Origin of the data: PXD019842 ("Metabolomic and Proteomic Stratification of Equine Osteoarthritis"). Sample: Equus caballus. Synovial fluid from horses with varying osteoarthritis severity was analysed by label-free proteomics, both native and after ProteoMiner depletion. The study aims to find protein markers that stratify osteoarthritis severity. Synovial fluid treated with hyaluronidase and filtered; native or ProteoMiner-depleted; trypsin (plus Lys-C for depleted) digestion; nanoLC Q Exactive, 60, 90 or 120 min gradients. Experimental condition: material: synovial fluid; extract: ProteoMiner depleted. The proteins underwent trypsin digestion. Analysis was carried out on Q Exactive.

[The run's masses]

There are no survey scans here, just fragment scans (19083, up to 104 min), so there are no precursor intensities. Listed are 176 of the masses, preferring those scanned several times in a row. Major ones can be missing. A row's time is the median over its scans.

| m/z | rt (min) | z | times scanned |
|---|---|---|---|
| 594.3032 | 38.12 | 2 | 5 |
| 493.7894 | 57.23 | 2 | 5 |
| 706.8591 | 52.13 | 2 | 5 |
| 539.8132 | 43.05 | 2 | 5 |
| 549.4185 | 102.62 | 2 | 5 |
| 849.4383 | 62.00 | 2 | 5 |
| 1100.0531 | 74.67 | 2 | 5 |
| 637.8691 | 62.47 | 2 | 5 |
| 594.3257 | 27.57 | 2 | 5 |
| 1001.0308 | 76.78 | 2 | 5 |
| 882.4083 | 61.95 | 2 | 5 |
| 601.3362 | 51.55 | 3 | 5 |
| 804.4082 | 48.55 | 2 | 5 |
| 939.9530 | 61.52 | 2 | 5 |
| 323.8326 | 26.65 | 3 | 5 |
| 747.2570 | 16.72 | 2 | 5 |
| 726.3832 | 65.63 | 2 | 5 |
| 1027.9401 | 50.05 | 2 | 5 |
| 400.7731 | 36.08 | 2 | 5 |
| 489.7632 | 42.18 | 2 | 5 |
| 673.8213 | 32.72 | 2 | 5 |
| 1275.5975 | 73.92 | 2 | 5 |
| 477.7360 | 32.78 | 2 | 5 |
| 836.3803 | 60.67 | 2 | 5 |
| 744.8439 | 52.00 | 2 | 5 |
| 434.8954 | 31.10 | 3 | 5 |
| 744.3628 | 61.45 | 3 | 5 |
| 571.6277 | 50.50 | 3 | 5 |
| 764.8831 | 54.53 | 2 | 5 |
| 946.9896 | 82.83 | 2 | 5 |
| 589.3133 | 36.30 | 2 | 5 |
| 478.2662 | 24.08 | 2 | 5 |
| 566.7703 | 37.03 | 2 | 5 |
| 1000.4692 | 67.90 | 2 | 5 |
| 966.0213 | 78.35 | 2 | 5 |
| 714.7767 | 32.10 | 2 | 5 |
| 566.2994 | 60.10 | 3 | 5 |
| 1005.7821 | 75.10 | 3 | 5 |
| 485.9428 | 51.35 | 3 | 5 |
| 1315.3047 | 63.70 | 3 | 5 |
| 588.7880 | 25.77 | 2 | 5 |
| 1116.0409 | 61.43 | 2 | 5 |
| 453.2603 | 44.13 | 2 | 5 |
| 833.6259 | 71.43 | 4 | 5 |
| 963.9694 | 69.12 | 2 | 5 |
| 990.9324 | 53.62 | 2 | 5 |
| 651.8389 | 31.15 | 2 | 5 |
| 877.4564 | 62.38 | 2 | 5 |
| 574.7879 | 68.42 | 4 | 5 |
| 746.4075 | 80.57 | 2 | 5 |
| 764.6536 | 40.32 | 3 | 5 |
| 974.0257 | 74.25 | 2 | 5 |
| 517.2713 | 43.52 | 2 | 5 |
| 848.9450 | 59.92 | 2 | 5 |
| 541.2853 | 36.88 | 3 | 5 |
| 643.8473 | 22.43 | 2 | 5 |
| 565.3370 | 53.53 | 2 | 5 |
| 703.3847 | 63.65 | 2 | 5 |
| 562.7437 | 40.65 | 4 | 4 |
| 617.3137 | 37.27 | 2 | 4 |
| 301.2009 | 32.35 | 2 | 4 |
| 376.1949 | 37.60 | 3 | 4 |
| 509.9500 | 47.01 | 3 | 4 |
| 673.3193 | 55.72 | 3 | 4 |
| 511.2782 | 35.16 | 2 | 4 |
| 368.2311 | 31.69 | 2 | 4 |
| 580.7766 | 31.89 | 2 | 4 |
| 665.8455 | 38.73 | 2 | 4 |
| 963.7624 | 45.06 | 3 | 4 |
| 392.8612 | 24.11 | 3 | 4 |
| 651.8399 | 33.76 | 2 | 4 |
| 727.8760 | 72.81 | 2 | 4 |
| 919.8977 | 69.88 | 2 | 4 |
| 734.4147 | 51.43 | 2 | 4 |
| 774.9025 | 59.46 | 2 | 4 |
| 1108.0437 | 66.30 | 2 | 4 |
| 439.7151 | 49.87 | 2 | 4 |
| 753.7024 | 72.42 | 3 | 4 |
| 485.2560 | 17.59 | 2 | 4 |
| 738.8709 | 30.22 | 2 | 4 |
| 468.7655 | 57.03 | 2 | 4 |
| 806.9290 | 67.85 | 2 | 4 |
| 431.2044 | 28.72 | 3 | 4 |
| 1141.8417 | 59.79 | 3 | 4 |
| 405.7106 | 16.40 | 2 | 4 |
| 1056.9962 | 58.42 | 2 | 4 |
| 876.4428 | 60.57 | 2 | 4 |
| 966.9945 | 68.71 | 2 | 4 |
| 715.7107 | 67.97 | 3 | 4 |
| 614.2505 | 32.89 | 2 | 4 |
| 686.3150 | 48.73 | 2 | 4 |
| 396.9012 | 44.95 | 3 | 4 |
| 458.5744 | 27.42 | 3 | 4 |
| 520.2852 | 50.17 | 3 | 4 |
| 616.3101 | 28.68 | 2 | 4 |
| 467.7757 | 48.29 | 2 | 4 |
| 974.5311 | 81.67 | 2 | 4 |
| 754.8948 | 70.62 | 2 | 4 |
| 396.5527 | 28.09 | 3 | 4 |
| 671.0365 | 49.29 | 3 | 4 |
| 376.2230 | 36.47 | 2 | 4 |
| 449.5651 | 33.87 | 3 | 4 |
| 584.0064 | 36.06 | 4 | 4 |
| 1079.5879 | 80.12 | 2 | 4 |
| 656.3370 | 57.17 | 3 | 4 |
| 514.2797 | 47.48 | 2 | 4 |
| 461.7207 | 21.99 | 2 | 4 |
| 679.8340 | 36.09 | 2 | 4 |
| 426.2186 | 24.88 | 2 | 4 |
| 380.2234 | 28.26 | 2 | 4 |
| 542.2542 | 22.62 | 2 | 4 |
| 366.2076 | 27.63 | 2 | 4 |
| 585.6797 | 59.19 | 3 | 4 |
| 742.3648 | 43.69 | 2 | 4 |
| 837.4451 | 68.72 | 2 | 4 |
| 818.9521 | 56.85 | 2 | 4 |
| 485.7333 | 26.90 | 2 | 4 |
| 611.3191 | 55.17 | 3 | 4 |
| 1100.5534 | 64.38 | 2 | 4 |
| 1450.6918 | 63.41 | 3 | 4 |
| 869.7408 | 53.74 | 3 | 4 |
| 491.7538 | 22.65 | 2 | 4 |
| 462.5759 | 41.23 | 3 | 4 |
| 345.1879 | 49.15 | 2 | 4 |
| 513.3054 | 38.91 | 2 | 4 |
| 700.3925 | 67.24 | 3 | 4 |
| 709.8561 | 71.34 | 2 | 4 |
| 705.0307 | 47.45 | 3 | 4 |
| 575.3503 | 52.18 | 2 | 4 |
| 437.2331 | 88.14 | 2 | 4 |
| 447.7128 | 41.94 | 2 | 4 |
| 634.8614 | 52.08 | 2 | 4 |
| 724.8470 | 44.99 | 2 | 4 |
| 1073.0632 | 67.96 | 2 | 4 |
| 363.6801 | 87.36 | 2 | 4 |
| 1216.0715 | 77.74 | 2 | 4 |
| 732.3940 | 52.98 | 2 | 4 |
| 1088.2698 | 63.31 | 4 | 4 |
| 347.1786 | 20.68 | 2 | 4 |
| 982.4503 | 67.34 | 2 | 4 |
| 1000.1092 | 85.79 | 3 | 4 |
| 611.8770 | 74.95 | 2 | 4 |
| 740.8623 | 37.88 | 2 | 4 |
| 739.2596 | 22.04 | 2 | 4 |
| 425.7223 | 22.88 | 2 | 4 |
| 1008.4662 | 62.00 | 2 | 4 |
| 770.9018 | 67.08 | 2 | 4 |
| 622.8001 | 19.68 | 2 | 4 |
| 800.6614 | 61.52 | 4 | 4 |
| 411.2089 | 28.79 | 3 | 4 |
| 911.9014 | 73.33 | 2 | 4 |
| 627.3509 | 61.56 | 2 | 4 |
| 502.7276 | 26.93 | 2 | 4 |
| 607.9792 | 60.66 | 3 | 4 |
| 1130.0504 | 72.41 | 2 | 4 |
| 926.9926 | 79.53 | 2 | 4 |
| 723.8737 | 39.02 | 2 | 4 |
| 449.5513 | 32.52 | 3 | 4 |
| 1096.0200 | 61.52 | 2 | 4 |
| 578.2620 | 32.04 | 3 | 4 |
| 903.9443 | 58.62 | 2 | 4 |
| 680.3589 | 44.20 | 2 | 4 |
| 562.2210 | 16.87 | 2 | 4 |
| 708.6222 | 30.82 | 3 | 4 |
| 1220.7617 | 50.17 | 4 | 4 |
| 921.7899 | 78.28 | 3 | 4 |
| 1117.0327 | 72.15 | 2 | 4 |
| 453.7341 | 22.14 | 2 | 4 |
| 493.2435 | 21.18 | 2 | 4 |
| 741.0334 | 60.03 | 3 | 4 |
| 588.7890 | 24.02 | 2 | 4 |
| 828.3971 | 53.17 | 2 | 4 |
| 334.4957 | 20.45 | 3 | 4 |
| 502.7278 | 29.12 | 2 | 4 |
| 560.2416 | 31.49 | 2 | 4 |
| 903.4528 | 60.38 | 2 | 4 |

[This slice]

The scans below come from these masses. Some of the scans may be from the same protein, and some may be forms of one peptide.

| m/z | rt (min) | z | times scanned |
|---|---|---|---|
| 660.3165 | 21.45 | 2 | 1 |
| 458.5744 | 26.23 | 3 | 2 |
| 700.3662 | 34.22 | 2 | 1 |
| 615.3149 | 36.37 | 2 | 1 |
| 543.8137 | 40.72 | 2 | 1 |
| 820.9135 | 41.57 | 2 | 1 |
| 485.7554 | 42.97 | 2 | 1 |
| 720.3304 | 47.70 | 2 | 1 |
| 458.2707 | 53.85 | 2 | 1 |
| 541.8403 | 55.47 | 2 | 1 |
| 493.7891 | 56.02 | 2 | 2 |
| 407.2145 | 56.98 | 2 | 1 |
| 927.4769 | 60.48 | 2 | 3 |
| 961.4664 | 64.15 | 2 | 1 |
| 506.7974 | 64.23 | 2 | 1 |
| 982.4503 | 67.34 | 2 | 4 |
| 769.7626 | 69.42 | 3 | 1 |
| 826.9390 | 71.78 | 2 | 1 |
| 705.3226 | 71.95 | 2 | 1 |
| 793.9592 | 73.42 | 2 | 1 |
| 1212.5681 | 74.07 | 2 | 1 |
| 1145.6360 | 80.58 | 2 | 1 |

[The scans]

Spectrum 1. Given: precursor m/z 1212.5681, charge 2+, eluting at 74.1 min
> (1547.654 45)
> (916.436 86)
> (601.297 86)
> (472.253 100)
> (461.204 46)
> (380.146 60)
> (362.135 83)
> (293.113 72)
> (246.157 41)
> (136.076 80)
Candidate peptides:
#1 YESVIATLC[+57.0215]ENLDSLDEPEAR	90%
From: AP complex subunit beta (AP1B1, A0A9L0TQP3)
Peak identities:
imm. Y 136.076
y2 246.157
b2 293.113
b3-H2O 362.135
b3 380.146
b4-H2O 461.204
y4 472.253
y5 601.297
y8 916.436
y13 1547.654

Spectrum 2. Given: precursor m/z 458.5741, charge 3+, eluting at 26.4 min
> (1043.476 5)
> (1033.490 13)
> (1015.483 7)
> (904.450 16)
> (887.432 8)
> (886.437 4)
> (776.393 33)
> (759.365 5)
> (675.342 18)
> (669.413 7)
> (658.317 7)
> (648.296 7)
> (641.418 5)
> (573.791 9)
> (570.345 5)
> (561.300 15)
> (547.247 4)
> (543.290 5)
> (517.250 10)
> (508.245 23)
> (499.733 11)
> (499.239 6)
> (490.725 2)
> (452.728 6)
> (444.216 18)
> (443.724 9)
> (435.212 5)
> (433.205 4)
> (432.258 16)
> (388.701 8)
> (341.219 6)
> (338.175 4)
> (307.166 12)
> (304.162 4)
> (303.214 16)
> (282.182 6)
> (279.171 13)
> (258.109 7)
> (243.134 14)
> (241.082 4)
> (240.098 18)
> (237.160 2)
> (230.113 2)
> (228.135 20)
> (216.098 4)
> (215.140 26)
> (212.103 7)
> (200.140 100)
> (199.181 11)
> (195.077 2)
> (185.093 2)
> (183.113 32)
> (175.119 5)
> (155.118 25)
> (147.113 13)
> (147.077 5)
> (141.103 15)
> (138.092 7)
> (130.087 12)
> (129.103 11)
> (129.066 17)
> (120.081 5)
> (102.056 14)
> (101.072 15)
Candidate peptides:
#1 NLIEQTNEERK	99%
From: Clusterin (CLU, Q29482)
Peak identities:
imm. Q 101.072
imm. E 102.056
y1-H2O 129.103
y1-NH3 130.087
y1 147.113
a2 200.140
QT-H2O internal 212.103
IE-CO internal 215.140
TN internal 216.098
b2 228.135
QT internal 230.113
EQ-H2O internal 240.098
IE internal 243.134
EQ internal 258.109
y2 303.214
y5(2+) 338.175
b3 341.219
y6(2+) 388.701
y3 432.258
y7-H2O(2+) 443.724
y7-NH3(2+) 444.216
y7(2+) 452.728
y8-H2O(2+) 508.245
y8(2+) 517.250
y4-H2O 543.290
y4 561.300
y9(2+) 573.791
y5-NH3 658.317
y5 675.342
y6-NH3 759.365
y6 776.393
y7-H2O 886.437
y7-NH3 887.432
y7 904.450
y8-H2O 1015.483
y8 1033.490

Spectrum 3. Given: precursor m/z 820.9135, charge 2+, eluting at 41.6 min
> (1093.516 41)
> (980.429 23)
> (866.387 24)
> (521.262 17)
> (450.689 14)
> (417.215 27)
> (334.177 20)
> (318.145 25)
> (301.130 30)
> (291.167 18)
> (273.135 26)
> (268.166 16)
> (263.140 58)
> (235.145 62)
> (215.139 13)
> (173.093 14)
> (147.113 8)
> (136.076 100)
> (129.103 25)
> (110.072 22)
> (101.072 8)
Candidate peptides:
#1 VYATILNSGTNTDGSK	90%
From: Fatty acid synthase (FASN, F7DDN1)
Peak identities:
y1-H2O 129.103
imm. Y 136.076
y1 147.113
AT internal 173.093
TI internal 215.139
a2 235.145
b2 263.140
y3 291.167
b3 334.177
b4-H2O 417.215
y9 866.387
y10 980.429
y11 1093.516

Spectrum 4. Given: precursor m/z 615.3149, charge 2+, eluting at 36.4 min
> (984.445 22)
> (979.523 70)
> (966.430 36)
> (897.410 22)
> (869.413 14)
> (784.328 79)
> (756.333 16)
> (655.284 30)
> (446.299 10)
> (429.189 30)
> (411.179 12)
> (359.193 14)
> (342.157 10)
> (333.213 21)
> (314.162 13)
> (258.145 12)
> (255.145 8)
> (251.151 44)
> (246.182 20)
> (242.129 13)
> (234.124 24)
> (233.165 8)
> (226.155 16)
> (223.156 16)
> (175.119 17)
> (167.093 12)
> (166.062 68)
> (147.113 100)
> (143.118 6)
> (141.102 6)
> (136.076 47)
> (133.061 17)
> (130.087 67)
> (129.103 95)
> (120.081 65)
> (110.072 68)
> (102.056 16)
Candidate peptides:
#1 [+57.0215]-HFSPEEISVK	55%
#2 H[+57.0215]FSPEEISVK	15%
From: Heat shock protein beta-6 (HSPB6, A0A3Q2HPI8), if the peptide is right
Peak identities (first sequence):
imm. E 102.056
imm. H 110.072
imm. F 120.081
y1-H2O 129.103
y1-NH3 130.087
y1 147.113
a1 167.093
y2 246.182
a2 314.162
y3 333.213
b2 342.157
b3-H2O 411.179
b3 429.189
y4 446.299
b5 655.284
a6 756.333
b6 784.328
a7 869.413
b7 897.410
b8-H2O 966.430
b8 984.445

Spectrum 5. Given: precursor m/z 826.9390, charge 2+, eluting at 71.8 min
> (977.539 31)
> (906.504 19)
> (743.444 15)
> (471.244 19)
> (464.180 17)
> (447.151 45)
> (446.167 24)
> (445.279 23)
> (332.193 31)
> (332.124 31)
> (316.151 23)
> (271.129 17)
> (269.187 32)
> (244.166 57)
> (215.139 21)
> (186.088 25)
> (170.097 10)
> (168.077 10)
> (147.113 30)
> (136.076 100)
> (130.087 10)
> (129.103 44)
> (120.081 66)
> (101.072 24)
Candidate peptides:
#1 QGYDVIAYLANIGQK	99%
From: Argininosuccinate synthase (ASS1, A0A3Q2HRU5)
Peak identities:
a1 101.072
y1-H2O 129.103
y1-NH3 130.087
imm. Y 136.076
y1 147.113
b2-H2O 168.077
b2 186.088
b3-NH3 332.124
y3 332.193
y4 445.279
b4-H2O 446.167
b4-NH3 447.151
b4 464.180
y7 743.444
y8 906.504
y9 977.539

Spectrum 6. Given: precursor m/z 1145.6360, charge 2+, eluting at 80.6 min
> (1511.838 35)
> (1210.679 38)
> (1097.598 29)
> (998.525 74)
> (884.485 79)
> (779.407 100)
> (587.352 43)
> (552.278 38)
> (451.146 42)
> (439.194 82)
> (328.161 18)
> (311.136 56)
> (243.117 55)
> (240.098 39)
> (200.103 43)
Candidate peptides:
#1 [-17.0265]-QQAQLNLSTLLVNPEAPTLTR	90%
From: Fatty acid synthase (FASN, F7DDN1)
Peak identities:
QA internal 200.103
b2 240.098
b3 311.136
QAQ internal 328.161
b4 439.194
b5 552.278
y5 587.352
b7 779.407
y8 884.485
y9 998.525
y10 1097.598
y11 1210.679
y14 1511.838

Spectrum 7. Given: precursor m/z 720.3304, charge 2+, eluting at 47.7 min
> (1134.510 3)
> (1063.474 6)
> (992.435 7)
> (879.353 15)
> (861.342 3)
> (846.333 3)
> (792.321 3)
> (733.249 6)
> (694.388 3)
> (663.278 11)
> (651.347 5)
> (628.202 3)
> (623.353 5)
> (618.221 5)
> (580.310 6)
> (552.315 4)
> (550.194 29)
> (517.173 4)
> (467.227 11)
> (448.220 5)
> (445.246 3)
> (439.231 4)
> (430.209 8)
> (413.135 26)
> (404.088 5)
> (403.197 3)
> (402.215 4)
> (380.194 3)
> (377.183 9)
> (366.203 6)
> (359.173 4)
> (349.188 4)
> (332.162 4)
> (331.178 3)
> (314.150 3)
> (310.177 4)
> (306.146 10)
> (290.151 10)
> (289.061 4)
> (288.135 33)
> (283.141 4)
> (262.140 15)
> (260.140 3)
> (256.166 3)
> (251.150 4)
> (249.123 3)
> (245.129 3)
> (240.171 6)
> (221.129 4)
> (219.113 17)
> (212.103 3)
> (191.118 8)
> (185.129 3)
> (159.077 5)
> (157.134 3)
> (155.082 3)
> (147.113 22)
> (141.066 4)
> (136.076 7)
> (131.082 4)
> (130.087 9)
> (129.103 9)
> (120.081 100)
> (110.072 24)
Candidate peptides:
#1 GTFAALSELHC[+47.9847]DK	90%
From: Hemoglobin subunit beta (HBB, P02062) (or a close relative)
Peak identities:
imm. H 110.072
imm. F 120.081
y1-H2O 129.103
y1-NH3 130.087
a2 131.082
b2-H2O 141.066
y1 147.113
AL-CO internal 157.134
b2 159.077
AL internal 185.129
FA-CO internal 191.118
FA internal 219.113
TF-CO internal 221.129
TF internal 249.123
LH internal 251.150
AAL internal 256.166
y2 262.140
b3-H2O 288.135
HC[+47.9847] internal 289.061
FAA internal 290.151
b3 306.146
a4 349.188
b4-H2O 359.173
b4 377.183
ELH internal 380.194
HC[+47.9847]D internal 404.088
y3 413.135
b5-H2O 430.209
b5 448.220
SELH internal 467.227
LHC[+47.9847]D internal 517.173
y4 550.194
y5 663.278
y6 792.321
y7-H2O 861.342
y7 879.353
y8 992.435
y9 1063.474
y10 1134.510

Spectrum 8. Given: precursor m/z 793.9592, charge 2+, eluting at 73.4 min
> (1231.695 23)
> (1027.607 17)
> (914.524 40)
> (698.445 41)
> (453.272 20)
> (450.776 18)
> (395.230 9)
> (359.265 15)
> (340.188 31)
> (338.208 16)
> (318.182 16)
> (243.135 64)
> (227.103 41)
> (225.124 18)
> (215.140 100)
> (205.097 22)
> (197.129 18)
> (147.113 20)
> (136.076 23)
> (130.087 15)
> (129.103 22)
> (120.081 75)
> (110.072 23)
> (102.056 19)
Candidate peptides:
#1 ELIGFLSEPEILVK	99%
From: RAB7A interacting MON1-CCZ1 complex subunit 1 (RIMOC1, A0A9L0S4J3)
Peak identities:
a1 102.056
imm. F 120.081
y1-H2O 129.103
y1-NH3 130.087
y1 147.113
GF internal 205.097
a2 215.140
b2-H2O 225.124
EP internal 227.103
b2 243.135
IGF internal 318.182
b3-H2O 338.208
PEI internal 340.188
y3 359.265
b4-H2O 395.230
PEIL internal 453.272
y6 698.445
y8 914.524
y9 1027.607
y11 1231.695

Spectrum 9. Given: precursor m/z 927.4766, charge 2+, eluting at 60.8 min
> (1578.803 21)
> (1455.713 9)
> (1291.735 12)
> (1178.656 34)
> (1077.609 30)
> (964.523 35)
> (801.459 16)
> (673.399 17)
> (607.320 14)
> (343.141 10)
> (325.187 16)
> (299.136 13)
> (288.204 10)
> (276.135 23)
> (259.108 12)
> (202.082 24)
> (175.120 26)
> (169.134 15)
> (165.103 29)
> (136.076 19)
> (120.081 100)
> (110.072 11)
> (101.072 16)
Candidate peptides:
#1 FQDGDLTLYQSNAILR	99%
From: Glutathione S-transferase (LOC100053249, F6VSN2)
Peak identities:
imm. Q 101.072
imm. F 120.081
imm. Y 136.076
y1 175.120
SN internal 202.082
b2-NH3 259.108
b2 276.135
y2 288.204
y6 673.399
y7 801.459
y8 964.523
y9 1077.609
y10 1178.656
y11 1291.735
y14 1578.803

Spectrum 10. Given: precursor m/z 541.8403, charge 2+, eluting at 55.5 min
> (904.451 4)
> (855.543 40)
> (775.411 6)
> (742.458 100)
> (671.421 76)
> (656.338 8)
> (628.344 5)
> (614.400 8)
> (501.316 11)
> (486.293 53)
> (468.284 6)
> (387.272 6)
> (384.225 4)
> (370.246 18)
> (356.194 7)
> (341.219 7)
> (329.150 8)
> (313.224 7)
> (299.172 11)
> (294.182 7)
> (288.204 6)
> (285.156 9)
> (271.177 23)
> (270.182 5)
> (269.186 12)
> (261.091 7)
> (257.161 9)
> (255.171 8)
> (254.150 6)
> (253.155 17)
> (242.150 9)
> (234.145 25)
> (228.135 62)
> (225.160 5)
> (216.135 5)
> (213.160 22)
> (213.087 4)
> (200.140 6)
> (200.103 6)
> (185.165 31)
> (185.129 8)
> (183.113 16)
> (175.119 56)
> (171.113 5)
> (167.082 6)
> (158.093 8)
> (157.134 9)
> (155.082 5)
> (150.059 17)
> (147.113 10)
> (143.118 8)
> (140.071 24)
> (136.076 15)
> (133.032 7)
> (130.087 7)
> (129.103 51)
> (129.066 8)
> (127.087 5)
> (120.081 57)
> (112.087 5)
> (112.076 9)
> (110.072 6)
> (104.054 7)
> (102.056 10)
Candidate peptides:
#1 AGVIAGLNVLR	99%
From: Heat shock protein family A (Hsp70) member 1B (HSPA1B, A0A9L0T578)
Peak identities:
imm. R-NH3 112.087
b2 129.066
GL-CO internal 143.118
IA-CO internal 157.134
y1-NH3 158.093
GL internal 171.113
y1 175.119
IA internal 185.129
VI-CO internal 185.165
a3 200.140
VI internal 213.160
b3 228.135
IAG internal 242.150
GVI internal 270.182
y2-NH3 271.177
GLN internal 285.156
y2 288.204
a4 313.224
b4 341.219
AGLN internal 356.194
y3-NH3 370.246
GLNV internal 384.225
y3 387.272
y4 501.316
y5 614.400
y6 671.421
y7 742.458
y8 855.543

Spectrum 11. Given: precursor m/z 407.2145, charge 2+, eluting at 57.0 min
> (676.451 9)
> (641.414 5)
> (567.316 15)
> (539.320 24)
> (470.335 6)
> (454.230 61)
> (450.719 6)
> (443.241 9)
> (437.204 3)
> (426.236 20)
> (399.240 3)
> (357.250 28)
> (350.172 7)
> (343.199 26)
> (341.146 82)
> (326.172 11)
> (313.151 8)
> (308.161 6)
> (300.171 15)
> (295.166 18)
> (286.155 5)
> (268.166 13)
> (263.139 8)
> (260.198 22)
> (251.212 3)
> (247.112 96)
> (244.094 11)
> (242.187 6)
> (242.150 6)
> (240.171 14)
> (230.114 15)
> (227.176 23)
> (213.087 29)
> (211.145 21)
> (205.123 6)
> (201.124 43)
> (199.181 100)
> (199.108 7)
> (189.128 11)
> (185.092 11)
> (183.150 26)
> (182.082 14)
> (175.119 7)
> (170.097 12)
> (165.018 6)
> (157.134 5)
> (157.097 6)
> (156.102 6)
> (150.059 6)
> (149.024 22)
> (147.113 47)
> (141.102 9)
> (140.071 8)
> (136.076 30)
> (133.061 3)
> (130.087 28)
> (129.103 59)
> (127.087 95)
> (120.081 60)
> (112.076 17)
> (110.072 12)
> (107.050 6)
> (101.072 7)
Candidate peptides:
#1 LPDQLPM	95%
From: Clusterin (CLU, Q29482)
Peak identities:
imm. Q 101.072
y1 150.059
a2 183.150
b2 211.145
y2 247.112
b3-H2O 308.161
b3 326.172
a4 426.236
b4-NH3 437.204
b4 454.230
a5 539.320
b5 567.316

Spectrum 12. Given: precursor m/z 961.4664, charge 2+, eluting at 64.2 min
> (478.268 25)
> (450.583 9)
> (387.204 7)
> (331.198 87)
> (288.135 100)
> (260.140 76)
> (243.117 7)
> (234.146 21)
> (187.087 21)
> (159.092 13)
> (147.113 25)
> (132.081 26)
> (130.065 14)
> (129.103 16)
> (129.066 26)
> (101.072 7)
Candidate peptides:
#1 TWVQDQLDDETLFPSK	90%
From: MOB kinase activator 1B (MOB1B, A0A5F5PQK1)
Peak identities:
imm. Q 101.072
y1-H2O 129.103
y1 147.113
imm. W 159.092
y2 234.146
a2 260.140
b2 288.135
y3 331.198
b3 387.204
y4 478.268

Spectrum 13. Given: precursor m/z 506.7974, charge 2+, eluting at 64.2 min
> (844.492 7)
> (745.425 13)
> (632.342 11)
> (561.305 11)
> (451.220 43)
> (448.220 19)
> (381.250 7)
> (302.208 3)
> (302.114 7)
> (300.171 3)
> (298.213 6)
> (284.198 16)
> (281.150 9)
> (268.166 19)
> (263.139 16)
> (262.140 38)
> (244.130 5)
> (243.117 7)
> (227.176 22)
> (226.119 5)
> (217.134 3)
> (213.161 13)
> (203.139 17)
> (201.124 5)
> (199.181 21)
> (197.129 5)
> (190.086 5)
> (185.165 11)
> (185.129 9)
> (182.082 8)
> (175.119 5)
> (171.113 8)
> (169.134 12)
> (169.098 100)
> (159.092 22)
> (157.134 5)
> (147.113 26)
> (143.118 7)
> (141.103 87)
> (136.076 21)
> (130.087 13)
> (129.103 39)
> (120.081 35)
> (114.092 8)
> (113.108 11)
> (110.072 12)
Candidate peptides:
#1 [+26.0157]-AAVLALWDK	85%
From: Hemoglobin subunit beta (HBB, P02062) (or a close relative)
Peak identities:
y1-H2O 129.103
y1-NH3 130.087
a2 141.103
AV-CO internal 143.118
y1 147.113
LA-CO internal 157.134
imm. W 159.092
b2 169.098
AV internal 171.113
LA internal 185.129
VL-CO internal 185.165
VL internal 213.161
y2-H2O 244.130
y2 262.140
b3 268.166
AVL internal 284.198
LAL internal 298.213
LW internal 300.171
WD internal 302.114
b4 381.250
y3 448.220
y4 561.305
y5 632.342
y6 745.425
y7 844.492

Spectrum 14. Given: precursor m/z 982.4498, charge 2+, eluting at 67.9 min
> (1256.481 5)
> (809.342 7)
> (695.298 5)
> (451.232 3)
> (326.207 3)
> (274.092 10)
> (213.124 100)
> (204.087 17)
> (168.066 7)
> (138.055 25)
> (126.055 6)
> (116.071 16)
Candidate peptides:
#1 SAEC[+57.0215]PGPAQEDNPWVLPP	60%
From: Fetuin B (FETUB, F6RRV1), if the peptide is right
Peak identities:
y1 116.071
y2 213.124
y3 326.207
PGPAQ internal 451.232
b12 1256.481

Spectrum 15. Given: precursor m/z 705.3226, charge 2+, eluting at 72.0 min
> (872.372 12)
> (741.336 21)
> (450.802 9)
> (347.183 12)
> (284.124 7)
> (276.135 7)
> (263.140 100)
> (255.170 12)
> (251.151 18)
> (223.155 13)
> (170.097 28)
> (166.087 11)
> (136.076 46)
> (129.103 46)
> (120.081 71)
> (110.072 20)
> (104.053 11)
Candidate peptides:
#1 HLNFNDMFQPF	99%
From: Clusterin (CLU, Q29482)
Peak identities:
imm. M 104.053
imm. H 110.072
imm. F 120.081
y1 166.087
a2 223.155
b2 251.151
y2 263.140
FQ internal 276.135
b3-H2O 347.183
b6 741.336
b7 872.372

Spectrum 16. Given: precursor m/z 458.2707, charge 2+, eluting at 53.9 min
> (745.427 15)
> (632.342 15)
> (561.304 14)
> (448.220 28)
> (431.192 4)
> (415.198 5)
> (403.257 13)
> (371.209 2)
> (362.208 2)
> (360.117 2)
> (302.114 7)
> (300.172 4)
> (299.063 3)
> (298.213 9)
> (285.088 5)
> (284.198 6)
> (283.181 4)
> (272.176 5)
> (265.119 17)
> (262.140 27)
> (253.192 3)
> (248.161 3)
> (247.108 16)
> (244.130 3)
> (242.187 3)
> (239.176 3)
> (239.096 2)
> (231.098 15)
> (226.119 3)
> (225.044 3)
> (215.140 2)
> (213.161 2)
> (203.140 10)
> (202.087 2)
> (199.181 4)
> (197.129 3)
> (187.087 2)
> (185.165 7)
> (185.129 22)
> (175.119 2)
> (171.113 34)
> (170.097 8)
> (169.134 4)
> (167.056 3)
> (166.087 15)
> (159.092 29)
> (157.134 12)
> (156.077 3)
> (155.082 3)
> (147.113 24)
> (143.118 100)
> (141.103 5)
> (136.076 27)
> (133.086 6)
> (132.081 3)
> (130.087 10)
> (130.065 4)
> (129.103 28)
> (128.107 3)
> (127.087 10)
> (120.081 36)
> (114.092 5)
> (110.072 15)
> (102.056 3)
Compared with scan 13, this peptide measures about 97.05 Da lighter. The peaks in common include that scan's y1, y2, y3, y4, y5 and y6. Moved by the same mass: that scan's b3 to 171.113 (b2 here), b4 to 284.198 (b3 here).
Candidate peptides:
#1 AVLALWDK	99%
From: Hemoglobin subunit beta (HBB, P02062) (or a close relative)
Peak identities:
y1-H2O 129.103
y1-NH3 130.087
a2 143.118
y1 147.113
LA-CO internal 157.134
imm. W 159.092
b2 171.113
LA internal 185.129
VL-CO internal 185.165
VL internal 213.161
y2-H2O 244.130
y2 262.140
LW-CO internal 272.176
b3 284.198
LAL internal 298.213
LW internal 300.172
WD internal 302.114
ALW internal 371.209
LWD internal 415.198
y3-NH3 431.192
y3 448.220
y4 561.304
y5 632.342
y6 745.427

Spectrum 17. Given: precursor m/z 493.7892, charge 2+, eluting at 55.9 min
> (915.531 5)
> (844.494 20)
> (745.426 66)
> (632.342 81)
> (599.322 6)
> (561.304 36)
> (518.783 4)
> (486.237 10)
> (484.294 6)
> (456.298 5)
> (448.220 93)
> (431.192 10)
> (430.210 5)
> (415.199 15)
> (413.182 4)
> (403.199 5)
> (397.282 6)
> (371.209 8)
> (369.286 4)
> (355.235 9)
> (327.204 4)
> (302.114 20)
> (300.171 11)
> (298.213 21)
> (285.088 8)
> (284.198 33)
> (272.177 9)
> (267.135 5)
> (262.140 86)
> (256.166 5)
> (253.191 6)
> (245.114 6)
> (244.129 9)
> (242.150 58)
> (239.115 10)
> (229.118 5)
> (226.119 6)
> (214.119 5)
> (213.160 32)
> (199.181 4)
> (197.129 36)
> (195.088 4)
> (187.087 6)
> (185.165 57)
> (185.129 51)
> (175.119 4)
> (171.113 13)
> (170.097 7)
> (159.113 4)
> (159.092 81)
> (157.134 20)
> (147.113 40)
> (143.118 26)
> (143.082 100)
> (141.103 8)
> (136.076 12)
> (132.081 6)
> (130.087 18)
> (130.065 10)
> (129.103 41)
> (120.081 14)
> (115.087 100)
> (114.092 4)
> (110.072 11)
Compared with scan 13, the neutral mass is about 26.02 Da lighter. The peaks in common include scan 13's y1, y2, y3, y4, y5, y6 and y7. Moved by the same mass: scan 13's b2 to 143.082, b3 to 242.150, b4 to 355.235.
Candidate peptides:
#1 AAVLALWDK	99%
From: Hemoglobin subunit beta (HBB, P02062) (or a close relative)
Peak identities:
a2 115.087
y1-H2O 129.103
y1-NH3 130.087
b2 143.082
AV-CO internal 143.118
y1 147.113
LA-CO internal 157.134
imm. W 159.092
AV internal 171.113
LA internal 185.129
VL-CO internal 185.165
VL internal 213.160
b3 242.150
y2-H2O 244.129
y2-NH3 245.114
y2 262.140
LW-CO internal 272.177
AVL internal 284.198
LAL internal 298.213
LW internal 300.171
WD internal 302.114
b4 355.235
ALW internal 371.209
VLAL internal 397.282
LWD internal 415.199
y3-H2O 430.210
y3-NH3 431.192
y3 448.220
LALW internal 484.294
ALWD internal 486.237
y4 561.304
y5 632.342
y6 745.426
y7 844.494
y8 915.531

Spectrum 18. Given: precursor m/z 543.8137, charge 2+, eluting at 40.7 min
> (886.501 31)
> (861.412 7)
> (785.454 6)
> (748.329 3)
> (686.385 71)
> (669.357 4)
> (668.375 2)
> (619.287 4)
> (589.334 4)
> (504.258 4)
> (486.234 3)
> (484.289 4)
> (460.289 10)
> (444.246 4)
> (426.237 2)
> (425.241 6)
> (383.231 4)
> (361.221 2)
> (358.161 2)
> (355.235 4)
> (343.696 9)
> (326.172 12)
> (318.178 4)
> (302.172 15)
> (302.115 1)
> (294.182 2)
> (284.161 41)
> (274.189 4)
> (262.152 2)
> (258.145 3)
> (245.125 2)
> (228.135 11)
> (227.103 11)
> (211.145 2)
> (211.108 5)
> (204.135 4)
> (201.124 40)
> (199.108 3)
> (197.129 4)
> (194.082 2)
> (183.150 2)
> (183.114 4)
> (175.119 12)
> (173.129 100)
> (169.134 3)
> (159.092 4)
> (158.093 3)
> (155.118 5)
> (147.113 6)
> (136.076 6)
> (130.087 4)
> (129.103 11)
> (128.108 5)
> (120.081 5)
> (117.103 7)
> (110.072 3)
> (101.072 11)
Candidate peptides:
#1 TVTVPEVVSR	99%
From: Clusterin (CLU, Q29482)
Peak identities:
y1-NH3 158.093
VP-CO internal 169.134
a2 173.129
y1 175.119
b2-H2O 183.114
VP internal 197.129
PE-CO internal 199.108
b2 201.124
PE internal 227.103
y2-NH3 245.125
y2 262.152
b3-H2O 284.161
b3 302.172
VPE internal 326.172
y6(2+) 343.696
y3 361.221
b4-H2O 383.231
VPEV internal 425.241
y4 460.289
y5 589.334
y6-H2O 668.375
y6-NH3 669.357
y6 686.385
y7 785.454
y8 886.501

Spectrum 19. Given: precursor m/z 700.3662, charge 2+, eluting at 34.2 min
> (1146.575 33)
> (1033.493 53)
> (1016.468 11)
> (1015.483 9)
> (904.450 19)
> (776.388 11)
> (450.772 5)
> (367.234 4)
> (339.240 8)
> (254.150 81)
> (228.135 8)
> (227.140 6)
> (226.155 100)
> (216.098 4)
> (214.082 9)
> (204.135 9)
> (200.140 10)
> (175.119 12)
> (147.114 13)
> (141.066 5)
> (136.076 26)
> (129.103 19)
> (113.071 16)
Relative to scan 2, this peptide measures about 26.02 Da heavier. The peaks in common include that scan's y1, y6, y7 and y8. Shifted by that mass: that scan's b2 to 254.150, b3 to 367.234.
Candidate peptides:
#1 [+26.0157]-NLIEQTNEERK	85%
From: Clusterin (CLU, Q29482)
Peak identities:
a1 113.071
y1-H2O 129.103
b1 141.066
y1 147.114
TN internal 216.098
a2 226.155
b2 254.150
a3 339.240
b3 367.234
y6 776.388
y7 904.450
y8-H2O 1015.483
y8-NH3 1016.468
y8 1033.493
y9 1146.575

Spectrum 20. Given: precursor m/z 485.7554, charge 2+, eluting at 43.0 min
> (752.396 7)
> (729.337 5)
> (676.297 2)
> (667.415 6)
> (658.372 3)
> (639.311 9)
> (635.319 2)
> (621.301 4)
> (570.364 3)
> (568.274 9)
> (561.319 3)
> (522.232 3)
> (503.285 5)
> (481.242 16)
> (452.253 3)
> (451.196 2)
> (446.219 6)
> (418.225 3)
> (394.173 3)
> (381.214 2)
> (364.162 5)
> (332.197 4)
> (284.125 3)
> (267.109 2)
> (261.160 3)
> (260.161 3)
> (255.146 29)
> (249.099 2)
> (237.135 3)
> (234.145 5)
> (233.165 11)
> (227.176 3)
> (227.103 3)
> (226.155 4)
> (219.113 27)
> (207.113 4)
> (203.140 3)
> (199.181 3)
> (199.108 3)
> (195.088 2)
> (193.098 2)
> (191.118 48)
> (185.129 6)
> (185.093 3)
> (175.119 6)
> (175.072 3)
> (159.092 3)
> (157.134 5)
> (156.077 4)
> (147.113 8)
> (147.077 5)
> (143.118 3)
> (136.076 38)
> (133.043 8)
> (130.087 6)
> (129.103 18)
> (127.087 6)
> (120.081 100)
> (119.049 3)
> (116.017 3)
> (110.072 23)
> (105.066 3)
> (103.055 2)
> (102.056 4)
Candidate peptides:
#1 AFLASPEHV	99%
From: Glutathione S-transferase (LOC100053249, F6VSN2)
Peak identities:
imm. E 102.056
imm. H 110.072
imm. F 120.081
LA-CO internal 157.134
SP internal 185.093
LA internal 185.129
a2 191.118
PE-CO internal 199.108
b2 219.113
PE internal 227.103
FL-CO internal 233.165
y2-H2O 237.135
EH-H2O internal 249.099
y2 255.146
FL internal 261.160
EH internal 267.109
b3 332.197
PEH internal 364.162
SPEH internal 451.196
y4 481.242
y5 568.274
y6-H2O 621.301
y6 639.311
y7 752.396

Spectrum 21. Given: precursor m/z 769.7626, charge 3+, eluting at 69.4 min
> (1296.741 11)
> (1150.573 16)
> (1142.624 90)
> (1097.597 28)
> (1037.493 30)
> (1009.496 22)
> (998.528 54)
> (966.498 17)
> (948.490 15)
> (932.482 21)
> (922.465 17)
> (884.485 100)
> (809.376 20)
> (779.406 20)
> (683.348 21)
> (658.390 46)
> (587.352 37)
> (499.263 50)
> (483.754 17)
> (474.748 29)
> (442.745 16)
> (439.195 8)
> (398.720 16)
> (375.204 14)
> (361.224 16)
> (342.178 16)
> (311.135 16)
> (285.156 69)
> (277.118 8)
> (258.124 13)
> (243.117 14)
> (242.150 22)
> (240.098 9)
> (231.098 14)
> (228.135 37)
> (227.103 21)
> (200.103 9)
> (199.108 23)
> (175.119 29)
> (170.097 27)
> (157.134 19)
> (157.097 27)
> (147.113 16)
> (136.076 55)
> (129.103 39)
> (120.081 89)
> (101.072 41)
Relative to scan 6, this peptide measures about 17.01 Da heavier. Recurring here: scan 6's y5, y8 and y9.
Candidate peptides:
#1 QQAQLNLSTLLVNPEAPTLTR	90%
From: Fatty acid synthase (FASN, F7DDN1)
Peak identities:
a1 101.072
y1 175.119
b2-NH3 240.098
b3-NH3 311.135
b4-NH3 439.195
y8(2+) 442.745
y5 587.352
y6 658.390
b6 683.348
b7-NH3 779.406
y8 884.485
b9-H2O 966.498
y9 998.528
b10 1097.597

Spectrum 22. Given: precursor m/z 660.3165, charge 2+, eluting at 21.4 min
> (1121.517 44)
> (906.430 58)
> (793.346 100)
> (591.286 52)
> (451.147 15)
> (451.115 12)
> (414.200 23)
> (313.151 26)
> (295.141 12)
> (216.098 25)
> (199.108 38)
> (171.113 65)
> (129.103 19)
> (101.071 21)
Candidate peptides:
#1 TPSQLSDNSSRQ	90%
From: VPS26 retromer complex component B (VPS26B, F6USC4)
Peak identities:
imm. Q 101.071
a2 171.113
b2 199.108
SQ internal 216.098
PSQ-H2O internal 295.141
PSQ internal 313.151
b4 414.200
y5 591.286
y7 793.346
y8 906.430
y10 1121.517

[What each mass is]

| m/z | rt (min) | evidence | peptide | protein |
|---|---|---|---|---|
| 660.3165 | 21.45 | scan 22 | TPSQLSDNSSRQ | VPS26B |
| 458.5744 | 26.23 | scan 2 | NLIEQTNEERK | CLU |
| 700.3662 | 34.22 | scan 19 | [+26.0157]-NLIEQTNEERK | CLU |
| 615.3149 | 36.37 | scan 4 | [+57.0215]-HFSPEEISVK (uncertain) | HSPB6, if the peptide is right |
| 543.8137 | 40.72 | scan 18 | TVTVPEVVSR | CLU |
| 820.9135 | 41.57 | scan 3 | VYATILNSGTNTDGSK | FASN |
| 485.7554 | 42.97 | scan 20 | AFLASPEHV | Glutathione S-transferase (F6VSN2) |
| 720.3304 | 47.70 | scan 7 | GTFAALSELHC[+47.9847]DK | HBB (or a close relative) |
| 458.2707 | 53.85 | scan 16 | AVLALWDK | HBB (or a close relative) |
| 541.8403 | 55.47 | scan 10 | AGVIAGLNVLR | HSPA1B |
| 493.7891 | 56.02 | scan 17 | AAVLALWDK | HBB (or a close relative) |
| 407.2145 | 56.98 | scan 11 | LPDQLPM | CLU |
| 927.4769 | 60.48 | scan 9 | FQDGDLTLYQSNAILR | Glutathione S-transferase (F6VSN2) |
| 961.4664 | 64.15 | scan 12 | TWVQDQLDDETLFPSK | MOB1B |
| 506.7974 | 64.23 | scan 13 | [+26.0157]-AAVLALWDK | HBB (or a close relative) |
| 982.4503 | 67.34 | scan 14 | SAEC[+57.0215]PGPAQEDNPWVLPP (uncertain) | FETUB, if the peptide is right |
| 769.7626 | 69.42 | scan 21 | QQAQLNLSTLLVNPEAPTLTR | FASN |
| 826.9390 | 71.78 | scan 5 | QGYDVIAYLANIGQK | ASS1 |
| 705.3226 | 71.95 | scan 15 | HLNFNDMFQPF | CLU |
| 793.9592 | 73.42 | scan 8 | ELIGFLSEPEILVK | RIMOC1 |
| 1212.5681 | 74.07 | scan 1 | YESVIATLC[+57.0215]ENLDSLDEPEAR | AP1B1 |
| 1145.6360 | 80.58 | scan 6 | [-17.0265]-QQAQLNLSTLLVNPEAPTLTR | FASN |

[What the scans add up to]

- Scans 2, 11, 15, 18 and 19: 4 peptides of Clusterin (CLU, Q29482). These scans cover residues 57-67, 237-247, 265-271 and 416-425 of its 449 residues.
- Scans 3, 6 and 21: 2 peptides of Fatty acid synthase (FASN, F7DDN1). These scans cover residues 320-335 and 2296-2316 of its 2594 residues.
- Scans 7, 13, 16 and 17: 3 peptides of Hemoglobin subunit beta (HBB, P02062). These scans cover residues 9-17 and 83-95 of its 146 residues.
- Scans 9 and 20: 2 peptides of Glutathione S-transferase (LOC100053249, F6VSN2). These scans cover residues 66-81 and 202-210 of its 220 residues.